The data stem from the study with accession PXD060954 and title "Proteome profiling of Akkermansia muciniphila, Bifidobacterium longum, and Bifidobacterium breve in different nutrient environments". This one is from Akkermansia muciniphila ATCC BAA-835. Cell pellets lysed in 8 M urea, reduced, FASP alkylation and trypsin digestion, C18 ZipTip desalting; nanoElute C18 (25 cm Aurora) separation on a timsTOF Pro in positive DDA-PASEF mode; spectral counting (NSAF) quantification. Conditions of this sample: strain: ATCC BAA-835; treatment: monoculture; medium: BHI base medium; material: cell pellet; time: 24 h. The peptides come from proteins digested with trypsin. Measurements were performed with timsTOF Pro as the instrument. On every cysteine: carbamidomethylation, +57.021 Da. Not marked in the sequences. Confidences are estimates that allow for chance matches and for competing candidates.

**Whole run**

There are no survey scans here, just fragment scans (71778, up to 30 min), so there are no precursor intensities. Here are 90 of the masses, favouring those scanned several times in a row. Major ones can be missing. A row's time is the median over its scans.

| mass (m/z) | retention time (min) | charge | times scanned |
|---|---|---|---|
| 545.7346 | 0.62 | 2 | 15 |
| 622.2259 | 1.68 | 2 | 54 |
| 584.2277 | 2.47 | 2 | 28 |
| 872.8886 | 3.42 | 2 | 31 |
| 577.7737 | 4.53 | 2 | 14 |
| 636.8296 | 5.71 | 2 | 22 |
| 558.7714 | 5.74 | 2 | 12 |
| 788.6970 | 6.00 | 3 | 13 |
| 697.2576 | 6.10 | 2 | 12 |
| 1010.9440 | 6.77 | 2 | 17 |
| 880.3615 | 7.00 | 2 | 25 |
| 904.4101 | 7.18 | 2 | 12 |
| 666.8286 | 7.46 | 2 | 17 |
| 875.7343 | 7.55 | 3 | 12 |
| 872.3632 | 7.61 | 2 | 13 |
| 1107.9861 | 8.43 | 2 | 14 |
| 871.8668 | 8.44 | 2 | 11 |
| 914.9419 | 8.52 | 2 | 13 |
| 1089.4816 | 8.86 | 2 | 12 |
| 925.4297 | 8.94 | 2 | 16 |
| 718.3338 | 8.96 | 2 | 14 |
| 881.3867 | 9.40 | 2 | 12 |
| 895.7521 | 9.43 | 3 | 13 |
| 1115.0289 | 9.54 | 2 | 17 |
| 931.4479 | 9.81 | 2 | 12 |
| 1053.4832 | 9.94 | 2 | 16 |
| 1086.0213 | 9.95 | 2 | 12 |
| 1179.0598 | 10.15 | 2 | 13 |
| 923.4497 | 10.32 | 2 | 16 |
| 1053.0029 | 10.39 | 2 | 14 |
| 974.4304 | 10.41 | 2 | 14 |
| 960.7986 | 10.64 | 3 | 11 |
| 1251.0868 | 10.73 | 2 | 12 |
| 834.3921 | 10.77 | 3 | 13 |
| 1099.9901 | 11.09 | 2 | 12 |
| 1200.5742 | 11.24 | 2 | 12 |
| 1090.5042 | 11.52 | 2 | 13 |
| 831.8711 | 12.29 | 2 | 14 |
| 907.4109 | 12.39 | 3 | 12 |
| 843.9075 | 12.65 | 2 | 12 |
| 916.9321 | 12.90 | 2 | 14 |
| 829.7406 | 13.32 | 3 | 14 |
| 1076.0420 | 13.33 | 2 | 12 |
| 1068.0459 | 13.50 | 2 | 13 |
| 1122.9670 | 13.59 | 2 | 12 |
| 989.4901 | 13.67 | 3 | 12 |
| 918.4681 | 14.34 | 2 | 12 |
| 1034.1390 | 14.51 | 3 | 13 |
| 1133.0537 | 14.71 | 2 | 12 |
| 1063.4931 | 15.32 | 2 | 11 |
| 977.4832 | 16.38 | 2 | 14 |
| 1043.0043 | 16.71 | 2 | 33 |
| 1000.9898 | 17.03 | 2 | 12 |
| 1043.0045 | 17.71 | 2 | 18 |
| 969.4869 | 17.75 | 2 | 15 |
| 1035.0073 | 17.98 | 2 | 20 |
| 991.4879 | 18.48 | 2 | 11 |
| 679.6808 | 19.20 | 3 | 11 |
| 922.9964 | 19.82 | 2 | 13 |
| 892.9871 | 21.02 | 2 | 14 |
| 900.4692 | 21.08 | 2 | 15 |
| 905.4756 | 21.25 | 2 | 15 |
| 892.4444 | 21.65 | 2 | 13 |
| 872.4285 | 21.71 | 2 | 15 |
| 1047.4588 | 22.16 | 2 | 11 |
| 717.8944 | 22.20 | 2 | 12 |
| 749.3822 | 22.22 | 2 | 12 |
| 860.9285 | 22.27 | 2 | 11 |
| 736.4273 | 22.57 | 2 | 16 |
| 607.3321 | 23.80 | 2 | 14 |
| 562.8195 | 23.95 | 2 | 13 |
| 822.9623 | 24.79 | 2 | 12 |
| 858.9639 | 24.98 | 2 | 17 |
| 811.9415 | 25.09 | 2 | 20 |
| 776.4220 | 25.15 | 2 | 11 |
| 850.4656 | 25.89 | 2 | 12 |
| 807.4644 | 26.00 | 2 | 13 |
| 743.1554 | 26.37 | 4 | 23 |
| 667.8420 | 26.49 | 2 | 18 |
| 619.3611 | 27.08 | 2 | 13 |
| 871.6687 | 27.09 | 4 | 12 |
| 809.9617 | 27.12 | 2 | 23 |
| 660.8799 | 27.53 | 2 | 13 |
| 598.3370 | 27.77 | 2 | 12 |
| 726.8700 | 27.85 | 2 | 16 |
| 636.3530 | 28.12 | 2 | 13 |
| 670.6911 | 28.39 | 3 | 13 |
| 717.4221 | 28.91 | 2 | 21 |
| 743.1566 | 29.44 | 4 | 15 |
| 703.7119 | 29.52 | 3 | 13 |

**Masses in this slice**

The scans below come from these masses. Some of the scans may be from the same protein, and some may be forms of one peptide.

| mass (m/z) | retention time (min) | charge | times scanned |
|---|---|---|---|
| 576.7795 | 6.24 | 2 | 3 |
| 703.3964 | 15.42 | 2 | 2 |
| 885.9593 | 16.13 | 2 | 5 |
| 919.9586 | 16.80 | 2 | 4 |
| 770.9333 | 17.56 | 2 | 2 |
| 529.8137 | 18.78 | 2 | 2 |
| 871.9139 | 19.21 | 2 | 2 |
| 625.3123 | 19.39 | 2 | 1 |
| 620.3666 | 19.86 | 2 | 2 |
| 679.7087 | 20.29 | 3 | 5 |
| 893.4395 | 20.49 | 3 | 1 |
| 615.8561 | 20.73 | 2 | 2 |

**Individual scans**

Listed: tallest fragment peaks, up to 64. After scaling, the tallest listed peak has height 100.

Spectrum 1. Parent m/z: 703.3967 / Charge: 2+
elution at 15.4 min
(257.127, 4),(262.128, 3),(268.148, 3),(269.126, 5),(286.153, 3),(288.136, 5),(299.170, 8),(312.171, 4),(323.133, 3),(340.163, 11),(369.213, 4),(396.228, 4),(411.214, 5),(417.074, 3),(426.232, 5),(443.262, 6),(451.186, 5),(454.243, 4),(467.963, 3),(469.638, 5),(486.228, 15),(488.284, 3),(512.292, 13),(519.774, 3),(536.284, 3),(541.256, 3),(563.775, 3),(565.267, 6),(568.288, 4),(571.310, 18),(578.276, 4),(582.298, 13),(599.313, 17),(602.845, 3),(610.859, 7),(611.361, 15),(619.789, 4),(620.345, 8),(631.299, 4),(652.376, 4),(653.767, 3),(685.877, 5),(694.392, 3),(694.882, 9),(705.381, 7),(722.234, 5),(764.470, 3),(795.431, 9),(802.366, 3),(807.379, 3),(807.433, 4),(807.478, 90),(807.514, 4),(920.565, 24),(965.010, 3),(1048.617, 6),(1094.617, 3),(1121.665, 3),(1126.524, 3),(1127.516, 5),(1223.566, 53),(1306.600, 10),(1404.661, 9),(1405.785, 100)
Candidate peptides:
1. GQTAQLPVVSLHR (very strong, 99%)
Marked peaks:
ion	m/z
b3-H2O	269.126
b4-H2O	340.163
b5	486.228
y4	512.292
b6	599.313
y11²⁺	610.859
y5	611.361
parent-H2O²⁺	694.392
parent-NH3²⁺	694.882
b8	795.431
y7	807.478
y8	920.565
y9	1048.617
b11	1094.617
parent	1405.785

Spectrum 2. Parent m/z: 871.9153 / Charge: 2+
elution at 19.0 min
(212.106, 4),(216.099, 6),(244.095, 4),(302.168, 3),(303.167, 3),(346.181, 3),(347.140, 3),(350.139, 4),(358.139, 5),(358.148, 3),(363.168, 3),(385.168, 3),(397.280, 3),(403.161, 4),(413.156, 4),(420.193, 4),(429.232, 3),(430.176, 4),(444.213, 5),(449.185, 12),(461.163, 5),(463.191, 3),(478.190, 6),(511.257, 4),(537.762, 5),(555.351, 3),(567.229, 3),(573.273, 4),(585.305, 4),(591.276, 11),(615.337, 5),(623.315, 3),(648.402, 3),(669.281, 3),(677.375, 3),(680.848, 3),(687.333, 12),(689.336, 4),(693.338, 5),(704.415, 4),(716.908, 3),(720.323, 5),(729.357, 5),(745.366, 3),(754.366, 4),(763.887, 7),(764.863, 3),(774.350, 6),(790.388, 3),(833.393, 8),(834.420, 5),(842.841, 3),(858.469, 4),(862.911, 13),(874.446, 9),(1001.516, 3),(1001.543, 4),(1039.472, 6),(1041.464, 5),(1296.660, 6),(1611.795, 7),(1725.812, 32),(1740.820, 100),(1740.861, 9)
Candidate peptides:
1. QSFDIIEPSDAPSLSH (strong, 90%)
Marked peaks:
ion	m/z
b2	216.099
b3	363.168
b4-NH3	461.163
b4	478.190
b5-H2O	573.273
b5	591.276
b6-NH3	687.333
b7	833.393
parent-H2O²⁺	862.911
y10	1039.472

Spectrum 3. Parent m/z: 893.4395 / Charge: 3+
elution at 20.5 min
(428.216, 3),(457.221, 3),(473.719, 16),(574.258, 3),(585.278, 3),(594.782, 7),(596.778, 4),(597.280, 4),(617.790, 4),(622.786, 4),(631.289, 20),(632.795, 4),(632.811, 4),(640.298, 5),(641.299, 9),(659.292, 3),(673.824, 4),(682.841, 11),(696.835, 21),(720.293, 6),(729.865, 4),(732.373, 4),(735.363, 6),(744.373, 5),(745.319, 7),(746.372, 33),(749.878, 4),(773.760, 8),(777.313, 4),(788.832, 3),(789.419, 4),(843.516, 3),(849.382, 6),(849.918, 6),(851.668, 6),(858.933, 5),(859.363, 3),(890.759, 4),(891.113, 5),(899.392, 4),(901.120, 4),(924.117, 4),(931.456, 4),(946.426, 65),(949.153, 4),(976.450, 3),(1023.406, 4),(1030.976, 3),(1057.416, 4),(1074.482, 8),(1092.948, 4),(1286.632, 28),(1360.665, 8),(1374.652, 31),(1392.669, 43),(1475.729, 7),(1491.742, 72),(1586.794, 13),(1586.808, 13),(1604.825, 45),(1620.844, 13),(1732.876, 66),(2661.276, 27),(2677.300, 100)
Candidate peptides:
1. TVHPEGLNTENSIVLQPYDYFNK (strong, 90%)
Marked peaks:
ion	m/z
y7²⁺	473.719
y9-H2O²⁺	585.278
b11²⁺	596.778
b11²⁺ 13C	597.280
b12-H2O²⁺	631.289
b12²⁺	640.298
b13²⁺	696.835
y12-NH3²⁺	735.363
b14²⁺	746.372
y6	849.382
b9-H2O	931.456
y7	946.426
y8	1074.482
y10	1286.632
b13-H2O	1374.652
b13	1392.669
b14	1491.742
b15-H2O	1586.808
b15	1604.825
b16	1732.876

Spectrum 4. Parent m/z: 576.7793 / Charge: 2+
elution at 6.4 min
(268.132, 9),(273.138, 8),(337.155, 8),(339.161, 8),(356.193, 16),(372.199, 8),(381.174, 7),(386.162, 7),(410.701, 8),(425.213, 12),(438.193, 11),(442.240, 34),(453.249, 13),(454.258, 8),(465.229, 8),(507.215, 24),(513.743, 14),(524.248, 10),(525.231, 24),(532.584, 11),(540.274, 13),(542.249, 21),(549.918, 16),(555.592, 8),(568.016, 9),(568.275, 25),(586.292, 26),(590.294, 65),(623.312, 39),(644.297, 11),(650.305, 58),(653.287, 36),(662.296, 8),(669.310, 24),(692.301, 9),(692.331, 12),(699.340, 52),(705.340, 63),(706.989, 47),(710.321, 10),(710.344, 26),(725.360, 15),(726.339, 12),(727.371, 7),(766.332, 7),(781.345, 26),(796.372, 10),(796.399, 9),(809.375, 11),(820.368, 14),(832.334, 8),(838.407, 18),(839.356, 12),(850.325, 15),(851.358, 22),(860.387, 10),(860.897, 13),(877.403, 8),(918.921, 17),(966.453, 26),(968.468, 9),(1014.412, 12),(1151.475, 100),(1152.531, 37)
Candidate peptides:
1. IEPSDAPSLSH (weak, 55%)
2. none of these (weak, 45%)
Marked peaks:
ion	m/z
y3	356.193
y4-H2O	425.213
y5	540.274
b5	542.249
parent-NH3²⁺	568.275
b7-H2O	692.331
b7	710.344
y7	726.339

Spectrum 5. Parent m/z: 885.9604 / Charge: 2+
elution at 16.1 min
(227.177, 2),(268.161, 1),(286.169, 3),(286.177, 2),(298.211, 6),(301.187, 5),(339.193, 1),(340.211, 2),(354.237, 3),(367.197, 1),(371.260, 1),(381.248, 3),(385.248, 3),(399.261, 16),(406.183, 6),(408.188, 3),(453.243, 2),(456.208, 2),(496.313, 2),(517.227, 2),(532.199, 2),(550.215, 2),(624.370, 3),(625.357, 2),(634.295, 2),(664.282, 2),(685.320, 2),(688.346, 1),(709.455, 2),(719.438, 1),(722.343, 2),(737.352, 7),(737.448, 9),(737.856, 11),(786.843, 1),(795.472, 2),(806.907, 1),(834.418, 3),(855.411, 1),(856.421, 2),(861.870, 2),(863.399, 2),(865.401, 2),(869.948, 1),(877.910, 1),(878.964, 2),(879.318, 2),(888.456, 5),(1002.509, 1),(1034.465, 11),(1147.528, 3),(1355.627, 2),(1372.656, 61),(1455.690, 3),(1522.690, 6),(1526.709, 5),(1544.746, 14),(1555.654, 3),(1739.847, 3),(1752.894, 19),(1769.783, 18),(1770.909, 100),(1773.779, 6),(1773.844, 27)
Candidate peptides:
1. IIATPQLGNTQDIACR (very strong, 99%)
Marked peaks:
ion	m/z
b2	227.177
internal IAT	286.177
b3	298.211
b4-H2O	381.248
b4	399.261
y3	406.183
b5	496.313
b6	624.370
y5	634.295
a7	709.455
b7-H2O	719.438
y13²⁺	737.352
b7	737.448
y13²⁺ 13C	737.856
y7	863.399
y9	1034.465
y12-NH3	1355.627
y12	1372.656
y13-H2O	1455.690
y14	1544.746
parent	1770.909

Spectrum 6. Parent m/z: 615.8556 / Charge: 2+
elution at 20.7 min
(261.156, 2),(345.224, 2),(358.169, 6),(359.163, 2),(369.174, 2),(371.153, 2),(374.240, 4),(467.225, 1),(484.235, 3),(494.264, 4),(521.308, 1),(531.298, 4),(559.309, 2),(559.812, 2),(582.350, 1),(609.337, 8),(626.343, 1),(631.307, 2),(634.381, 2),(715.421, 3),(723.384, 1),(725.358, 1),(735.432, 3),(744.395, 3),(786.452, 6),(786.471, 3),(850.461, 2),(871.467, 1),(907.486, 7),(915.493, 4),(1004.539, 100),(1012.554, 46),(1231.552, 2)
Candidate peptides:
1. IIPGDTLFLGGK (very strong, 99%)
Marked peaks:
ion	m/z
y3	261.156
internal PGDT	371.153
y4	374.240
internal PGDTL	484.235
y10-NH3²⁺	494.264
y5	521.308
y11²⁺	559.309
y11²⁺ 13C	559.812
internal PGDTLF	631.307
y6	634.381
y7	735.432
y8	850.461
y9	907.486
y10	1004.539

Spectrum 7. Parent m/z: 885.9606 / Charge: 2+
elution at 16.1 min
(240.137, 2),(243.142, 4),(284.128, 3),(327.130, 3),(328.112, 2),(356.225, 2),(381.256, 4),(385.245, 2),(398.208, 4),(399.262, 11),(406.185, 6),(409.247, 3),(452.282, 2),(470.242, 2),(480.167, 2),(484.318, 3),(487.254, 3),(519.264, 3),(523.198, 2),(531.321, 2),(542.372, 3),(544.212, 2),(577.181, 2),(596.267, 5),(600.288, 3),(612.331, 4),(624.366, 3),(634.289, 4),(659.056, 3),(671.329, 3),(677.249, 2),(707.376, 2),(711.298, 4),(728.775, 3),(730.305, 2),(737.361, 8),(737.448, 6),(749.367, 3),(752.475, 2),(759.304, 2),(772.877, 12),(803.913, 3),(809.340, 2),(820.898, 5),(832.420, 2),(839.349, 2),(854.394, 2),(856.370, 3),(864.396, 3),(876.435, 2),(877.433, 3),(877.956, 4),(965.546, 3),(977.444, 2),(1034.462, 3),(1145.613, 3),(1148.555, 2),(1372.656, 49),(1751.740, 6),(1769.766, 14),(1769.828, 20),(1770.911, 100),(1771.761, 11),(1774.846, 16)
The same precursor as scan 5 and at about the same time. The peaks in common include scan 5's b4, b6, b7, y3, y5, y9, y12 and y13²⁺.
Candidate peptides:
1. IIATPQLGNTQDIACR (very strong, 99%)
Marked peaks:
ion	m/z
b4-H2O	381.256
b4	399.262
y3	406.185
y4	519.264
b6	624.366
y5	634.289
y13²⁺	737.361
b7	737.448
y14²⁺	772.877
y15-NH3²⁺	820.898
parent-NH3²⁺	877.433
y8	977.444
y9	1034.462
y12	1372.656
parent	1770.911

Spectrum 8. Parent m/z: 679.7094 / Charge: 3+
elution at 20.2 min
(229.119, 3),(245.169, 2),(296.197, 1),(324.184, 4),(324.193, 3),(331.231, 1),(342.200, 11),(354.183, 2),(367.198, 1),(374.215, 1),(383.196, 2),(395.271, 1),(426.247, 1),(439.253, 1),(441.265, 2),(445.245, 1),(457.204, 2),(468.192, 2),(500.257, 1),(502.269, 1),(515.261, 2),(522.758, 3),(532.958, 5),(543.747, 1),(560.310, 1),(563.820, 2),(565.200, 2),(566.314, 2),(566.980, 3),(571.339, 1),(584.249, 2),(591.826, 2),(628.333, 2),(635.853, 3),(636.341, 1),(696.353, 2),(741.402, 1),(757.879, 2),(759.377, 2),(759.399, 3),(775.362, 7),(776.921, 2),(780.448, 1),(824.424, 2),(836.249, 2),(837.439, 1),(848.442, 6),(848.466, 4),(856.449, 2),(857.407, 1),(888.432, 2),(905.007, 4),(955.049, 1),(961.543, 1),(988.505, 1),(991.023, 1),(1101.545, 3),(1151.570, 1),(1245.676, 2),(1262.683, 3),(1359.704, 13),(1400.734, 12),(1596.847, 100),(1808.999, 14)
Candidate peptides:
1. EVIVPVMSGLRPPDTTAVR (strong, 90%)
Marked peaks:
ion	m/z
b2	229.119
internal VPV	296.197
b3-H2O	324.193
b3	342.200
b4	441.265
y11²⁺	591.826
y7-H2O	741.402
y7	759.399
b8-H2O	837.439
y16²⁺	848.466
y8	856.449
y17²⁺	905.007
y13	1400.734
y15	1596.847
y17	1808.999

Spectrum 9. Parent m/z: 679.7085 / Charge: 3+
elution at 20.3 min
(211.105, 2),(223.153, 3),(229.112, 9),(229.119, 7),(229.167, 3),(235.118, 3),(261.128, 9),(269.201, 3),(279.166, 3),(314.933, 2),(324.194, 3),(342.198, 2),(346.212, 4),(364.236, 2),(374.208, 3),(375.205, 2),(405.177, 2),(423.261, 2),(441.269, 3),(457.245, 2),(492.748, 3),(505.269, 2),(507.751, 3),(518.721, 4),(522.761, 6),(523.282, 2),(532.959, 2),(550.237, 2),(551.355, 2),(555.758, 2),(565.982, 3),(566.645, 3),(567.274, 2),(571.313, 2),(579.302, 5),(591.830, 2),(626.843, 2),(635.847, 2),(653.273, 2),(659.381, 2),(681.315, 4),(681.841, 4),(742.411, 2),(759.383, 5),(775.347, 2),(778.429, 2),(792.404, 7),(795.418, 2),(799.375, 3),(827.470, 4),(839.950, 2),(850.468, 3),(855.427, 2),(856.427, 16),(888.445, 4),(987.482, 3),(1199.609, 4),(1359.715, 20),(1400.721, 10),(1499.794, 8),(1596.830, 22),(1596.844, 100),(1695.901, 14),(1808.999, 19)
Same precursor as scan 8 and at about the same time. Recurring here: that scan's b2, b3, b4, y11²⁺, y13, y15 and y17.
Candidate peptides:
1. EVIVPVMSGLRPPDTTAVR (strong, 90%)
Marked peaks:
ion	m/z
b2-H2O	211.105
b2	229.119
b3-H2O	324.194
b3	342.198
b4-H2O	423.261
b4	441.269
y11²⁺	591.830
y16-NH3²⁺	839.950
y13	1400.721
y14	1499.794
y15	1596.844
y16	1695.901
y17	1808.999

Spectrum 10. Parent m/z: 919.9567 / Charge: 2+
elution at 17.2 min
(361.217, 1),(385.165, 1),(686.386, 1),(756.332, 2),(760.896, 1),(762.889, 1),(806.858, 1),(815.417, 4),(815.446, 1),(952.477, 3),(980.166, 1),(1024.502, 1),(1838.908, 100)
Candidate peptides:
1. SEVSEEILHEPLDSVR (strong, 90%)
Marked peaks:
ion	m/z
y3	361.217
b4-H2O	385.165
y6	686.386
b7-H2O	756.332
y7	815.417
y8	952.477
b9	1024.502
parent	1838.908

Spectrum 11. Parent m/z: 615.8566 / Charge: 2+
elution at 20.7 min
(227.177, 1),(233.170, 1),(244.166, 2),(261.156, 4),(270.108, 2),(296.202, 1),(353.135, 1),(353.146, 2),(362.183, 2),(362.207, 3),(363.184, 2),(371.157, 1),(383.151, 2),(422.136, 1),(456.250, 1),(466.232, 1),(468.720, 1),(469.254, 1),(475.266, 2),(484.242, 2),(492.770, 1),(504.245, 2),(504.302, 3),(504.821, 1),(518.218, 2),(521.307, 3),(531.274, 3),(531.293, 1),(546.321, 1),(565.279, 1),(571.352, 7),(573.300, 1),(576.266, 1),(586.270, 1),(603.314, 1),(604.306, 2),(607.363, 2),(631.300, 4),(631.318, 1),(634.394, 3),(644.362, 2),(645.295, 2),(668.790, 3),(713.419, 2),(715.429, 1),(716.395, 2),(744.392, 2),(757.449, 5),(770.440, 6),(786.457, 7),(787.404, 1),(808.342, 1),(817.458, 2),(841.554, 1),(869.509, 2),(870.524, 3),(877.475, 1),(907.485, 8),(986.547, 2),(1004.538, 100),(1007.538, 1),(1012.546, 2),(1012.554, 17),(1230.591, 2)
Same precursor as scan 6 and at about the same time. Recurring here: scan 6's y3, y5, y6, y9 and y10.
Candidate peptides:
1. IIPGDTLFLGGK (strong, 90%)
Marked peaks:
ion	m/z
b2	227.177
y3	261.156
internal PGD	270.108
internal TLF	362.207
internal PGDT	371.157
internal PGDTL	484.242
y5	521.307
y6	634.394
y9	907.485
y10	1004.538

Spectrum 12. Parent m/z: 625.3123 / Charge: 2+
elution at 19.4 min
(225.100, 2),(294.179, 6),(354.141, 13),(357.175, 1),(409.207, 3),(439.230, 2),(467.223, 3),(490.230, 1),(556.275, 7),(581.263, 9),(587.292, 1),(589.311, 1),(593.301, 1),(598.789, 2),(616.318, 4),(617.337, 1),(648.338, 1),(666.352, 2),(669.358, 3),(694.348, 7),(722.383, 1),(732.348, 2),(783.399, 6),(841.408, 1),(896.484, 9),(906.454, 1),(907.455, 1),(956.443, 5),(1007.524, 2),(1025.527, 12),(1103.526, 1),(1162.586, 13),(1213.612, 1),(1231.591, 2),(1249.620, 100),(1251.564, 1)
Candidate peptides:
1. SHEINIFDFK (very strong, 99%)
Marked peaks:
ion	m/z
b2	225.100
y2	294.179
b3	354.141
internal EIN	357.175
y3	409.207
a4	439.230
b4	467.223
internal NIFD	490.230
y4	556.275
b5	581.263
a6	666.352
y5	669.358
b6	694.348
y6	783.399
y7	896.484
b8	956.443
y8-H2O	1007.524
y8	1025.527
y9	1162.586
parent	1249.620

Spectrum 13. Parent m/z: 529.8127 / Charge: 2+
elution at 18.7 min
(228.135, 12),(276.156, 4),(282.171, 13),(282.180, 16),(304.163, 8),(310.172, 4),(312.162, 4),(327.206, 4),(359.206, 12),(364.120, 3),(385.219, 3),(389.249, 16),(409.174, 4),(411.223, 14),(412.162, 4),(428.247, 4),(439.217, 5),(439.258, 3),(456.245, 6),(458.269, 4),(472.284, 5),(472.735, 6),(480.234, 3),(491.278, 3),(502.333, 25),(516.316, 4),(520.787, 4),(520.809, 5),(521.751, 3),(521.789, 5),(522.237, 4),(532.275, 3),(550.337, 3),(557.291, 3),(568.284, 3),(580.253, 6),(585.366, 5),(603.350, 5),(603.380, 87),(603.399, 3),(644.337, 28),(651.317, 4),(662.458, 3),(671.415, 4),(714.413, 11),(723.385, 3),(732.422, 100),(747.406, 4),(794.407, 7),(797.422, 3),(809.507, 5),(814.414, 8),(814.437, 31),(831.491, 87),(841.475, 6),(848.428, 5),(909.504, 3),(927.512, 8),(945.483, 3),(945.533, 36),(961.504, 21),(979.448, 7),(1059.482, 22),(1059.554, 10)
Candidate peptides:
1. LNVETLITR (very strong, 99%)
Marked peaks:
ion	m/z
b2	228.135
b3-NH3	310.172
b3	327.206
y3	389.249
a4	428.247
b4-NH3	439.217
b4	456.245
y4	502.333
parent-H2O²⁺	520.809
b5	557.291
y5-H2O	585.366
y5	603.380
y6-H2O	714.413
y6	732.422
y7	831.491
y8	945.533
Likely also present: VFGLDGIPSR, charge 2, m/z 530.79; its peaks: b3 304.163, y4 472.284, b5 532.275, y6 644.337, y8 814.437, y9 961.504

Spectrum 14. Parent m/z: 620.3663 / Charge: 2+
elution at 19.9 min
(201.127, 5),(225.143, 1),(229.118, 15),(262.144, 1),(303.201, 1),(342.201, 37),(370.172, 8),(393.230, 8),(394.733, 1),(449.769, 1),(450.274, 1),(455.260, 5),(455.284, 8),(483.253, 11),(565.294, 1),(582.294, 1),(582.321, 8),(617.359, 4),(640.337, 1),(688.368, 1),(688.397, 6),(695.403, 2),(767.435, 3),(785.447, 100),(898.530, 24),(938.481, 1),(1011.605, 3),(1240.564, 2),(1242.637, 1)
Candidate peptides:
1. DLIIPASNIVGK (very strong, 99%)
Marked peaks:
ion	m/z
b2	229.118
y3	303.201
b3	342.201
internal PASN	370.172
y8²⁺	393.230
y9²⁺	449.769
b4	455.284
internal PASNI	483.253
internal PASNIV	582.321
y6	617.359
y7	688.397
y8-H2O	767.435
y8	785.447
y9	898.530

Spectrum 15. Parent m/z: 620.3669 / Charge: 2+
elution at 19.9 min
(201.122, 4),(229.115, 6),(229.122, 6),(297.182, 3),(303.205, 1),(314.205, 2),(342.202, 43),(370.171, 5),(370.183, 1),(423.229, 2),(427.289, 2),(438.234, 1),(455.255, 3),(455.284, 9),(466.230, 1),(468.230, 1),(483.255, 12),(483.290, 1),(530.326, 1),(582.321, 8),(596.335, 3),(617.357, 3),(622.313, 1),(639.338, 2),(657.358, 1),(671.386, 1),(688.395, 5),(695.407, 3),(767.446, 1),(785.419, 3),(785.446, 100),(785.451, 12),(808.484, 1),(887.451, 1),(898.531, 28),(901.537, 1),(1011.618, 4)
The same precursor as scan 14 and at about the same time. Shared peaks include that scan's b2, b3, b4, y3, y6, y7, y8 and y9.
Candidate peptides:
1. DLIIPASNIVGK (very strong, 99%)
Marked peaks:
ion	m/z
a2	201.122
b2	229.115
y3	303.205
a3	314.205
b3	342.202
internal PASN	370.171
a4	427.289
b4	455.284
internal PASNI	483.255
y5	530.326
internal PASNIV	582.321
y6	617.357
y7	688.395
y8-H2O	767.446
y8	785.451
y9	898.531
y10	1011.618

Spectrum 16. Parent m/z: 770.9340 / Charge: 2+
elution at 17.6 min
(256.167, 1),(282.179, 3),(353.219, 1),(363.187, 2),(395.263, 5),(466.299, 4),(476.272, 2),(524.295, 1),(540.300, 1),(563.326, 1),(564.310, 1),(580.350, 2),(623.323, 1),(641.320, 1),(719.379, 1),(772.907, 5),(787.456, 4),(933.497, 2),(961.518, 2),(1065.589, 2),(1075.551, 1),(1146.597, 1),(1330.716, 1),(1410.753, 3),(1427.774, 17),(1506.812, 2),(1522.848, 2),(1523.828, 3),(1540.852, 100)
Candidate peptides:
1. IPLAANSSPTILDTK (very strong, 99%)
Marked peaks:
ion	m/z
internal LAA	256.167
internal PLA	282.179
internal PLAA	353.219
y3	363.187
b4	395.263
b5	466.299
y4	476.272
internal PTILD	540.300
b6-NH3	563.326
b6	580.350
y7	787.456
y9	961.518
b11	1065.589
y10	1075.551
y11	1146.597
y13	1330.716
y14-NH3	1410.753
y14	1427.774
parent	1540.852

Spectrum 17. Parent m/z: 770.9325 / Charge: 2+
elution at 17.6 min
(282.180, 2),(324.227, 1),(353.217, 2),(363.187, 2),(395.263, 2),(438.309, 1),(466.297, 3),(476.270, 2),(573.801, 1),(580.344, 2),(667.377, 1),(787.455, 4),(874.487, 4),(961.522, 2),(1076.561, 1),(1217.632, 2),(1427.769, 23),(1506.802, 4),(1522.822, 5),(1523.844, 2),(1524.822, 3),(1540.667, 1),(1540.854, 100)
The same precursor as scan 16 and at about the same time. The peaks in common include that scan's b4, b5, b6, y3, y4, y7, y9 and y14.
Candidate peptides:
1. IPLAANSSPTILDTK (very strong, 99%)
Marked peaks:
ion	m/z
internal PLA	282.180
b3	324.227
internal PLAA	353.217
y3	363.187
b4	395.263
a5	438.309
b5	466.297
y4	476.270
y11²⁺	573.801
b6	580.344
b7	667.377
y7	787.455
y8	874.487
y9	961.522
y12	1217.632
y14	1427.769
parent	1540.854

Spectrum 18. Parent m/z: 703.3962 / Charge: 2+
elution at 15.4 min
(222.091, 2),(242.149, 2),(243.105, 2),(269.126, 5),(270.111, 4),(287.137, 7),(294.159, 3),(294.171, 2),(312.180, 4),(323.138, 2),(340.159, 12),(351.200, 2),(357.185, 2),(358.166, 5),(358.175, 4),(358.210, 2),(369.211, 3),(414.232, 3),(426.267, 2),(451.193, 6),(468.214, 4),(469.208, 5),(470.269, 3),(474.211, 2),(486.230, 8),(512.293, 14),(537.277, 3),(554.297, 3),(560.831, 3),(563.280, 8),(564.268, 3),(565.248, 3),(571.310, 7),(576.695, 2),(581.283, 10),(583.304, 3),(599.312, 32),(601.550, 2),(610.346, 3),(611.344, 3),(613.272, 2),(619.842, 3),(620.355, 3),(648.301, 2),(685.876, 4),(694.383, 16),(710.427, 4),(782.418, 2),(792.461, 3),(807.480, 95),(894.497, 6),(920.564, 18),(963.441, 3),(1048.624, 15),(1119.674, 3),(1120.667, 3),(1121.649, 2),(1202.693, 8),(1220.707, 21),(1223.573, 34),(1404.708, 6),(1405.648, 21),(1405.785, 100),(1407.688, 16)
Same precursor as scan 1 and at about the same time. Recurring here: scan 1's b5, b6, y4, y7, y8 and y9.
Candidate peptides:
1. GQTAQLPVVSLHR (very strong, 99%)
Marked peaks:
ion	m/z
internal QL	242.149
b3-H2O	269.126
b3-NH3	270.111
b3	287.137
y2	312.180
b4-H2O	340.159
b4	358.175
internal TAQL	414.232
b5-H2O	468.214
b5-NH3	469.208
b5	486.230
y4	512.293
b6	599.312
parent-H2O²⁺	694.383
y6	710.427
y7	807.480
b9	894.497
y8	920.564
y9	1048.624
y10	1119.674
y10 13C	1120.667
y11-H2O	1202.693
y11	1220.707
parent	1405.785

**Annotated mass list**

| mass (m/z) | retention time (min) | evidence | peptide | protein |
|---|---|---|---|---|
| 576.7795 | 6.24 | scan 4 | IEPSDAPSLSH (uncertain) | Sodium/hydrogen exchanger (B2URL8), if the peptide is right |
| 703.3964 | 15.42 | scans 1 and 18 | GQTAQLPVVSLHR | CHASE2 domain-containing protein (B2UM72) |
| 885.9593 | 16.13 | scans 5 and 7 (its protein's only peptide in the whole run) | IIATPQLGNTQDIACR | Putative substrate-binding protein of aliphatic sulfonate ABC transporter (B2URN6) (rests on one peptide) |
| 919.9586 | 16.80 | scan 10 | SEVSEEILHEPLDSVR | Uncharacterized protein (B2UQS3) |
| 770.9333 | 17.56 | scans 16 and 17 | IPLAANSSPTILDTK | CHASE2 domain-containing protein (B2UM72) |
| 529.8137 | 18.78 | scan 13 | LNVETLITR | Sodium/hydrogen exchanger (B2URL8) |
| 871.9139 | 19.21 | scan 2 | QSFDIIEPSDAPSLSH | Sodium/hydrogen exchanger (B2URL8) |
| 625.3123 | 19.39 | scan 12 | SHEINIFDFK | Uncharacterized protein (B2UQS3) |
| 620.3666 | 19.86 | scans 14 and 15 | DLIIPASNIVGK | CHASE2 domain-containing protein (B2UM72) |
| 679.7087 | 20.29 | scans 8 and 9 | EVIVPVMSGLRPPDTTAVR | CHASE2 domain-containing protein (B2UM72) |
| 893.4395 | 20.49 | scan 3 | TVHPEGLNTENSIVLQPYDYFNK | CHASE2 domain-containing protein (B2UM72) |
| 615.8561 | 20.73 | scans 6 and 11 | IIPGDTLFLGGK | CHASE2 domain-containing protein (B2UM72) |

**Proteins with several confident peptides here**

- Scans 1, 3, 6, 8, 9, 11, 14, 15, 16, 17 and 18: 6 peptides of CHASE2 domain-containing protein (Amuc_1698, B2UM72). These scans cover residues 50-85, 168-179, 255-266 and 277-310 of its 489 residues.
- Scans 2 and 13: 2 peptides of Sodium/hydrogen exchanger (Amuc_1278, B2URL8). These scans cover residues 415-423 and 560-575 of its 575 residues. Scan 4 may belong here too.
- Scans 10 and 12: 2 peptides of Uncharacterized protein (Amuc_0976, B2UQS3). These scans cover residues 120-135 and 175-184 of its 189 residues.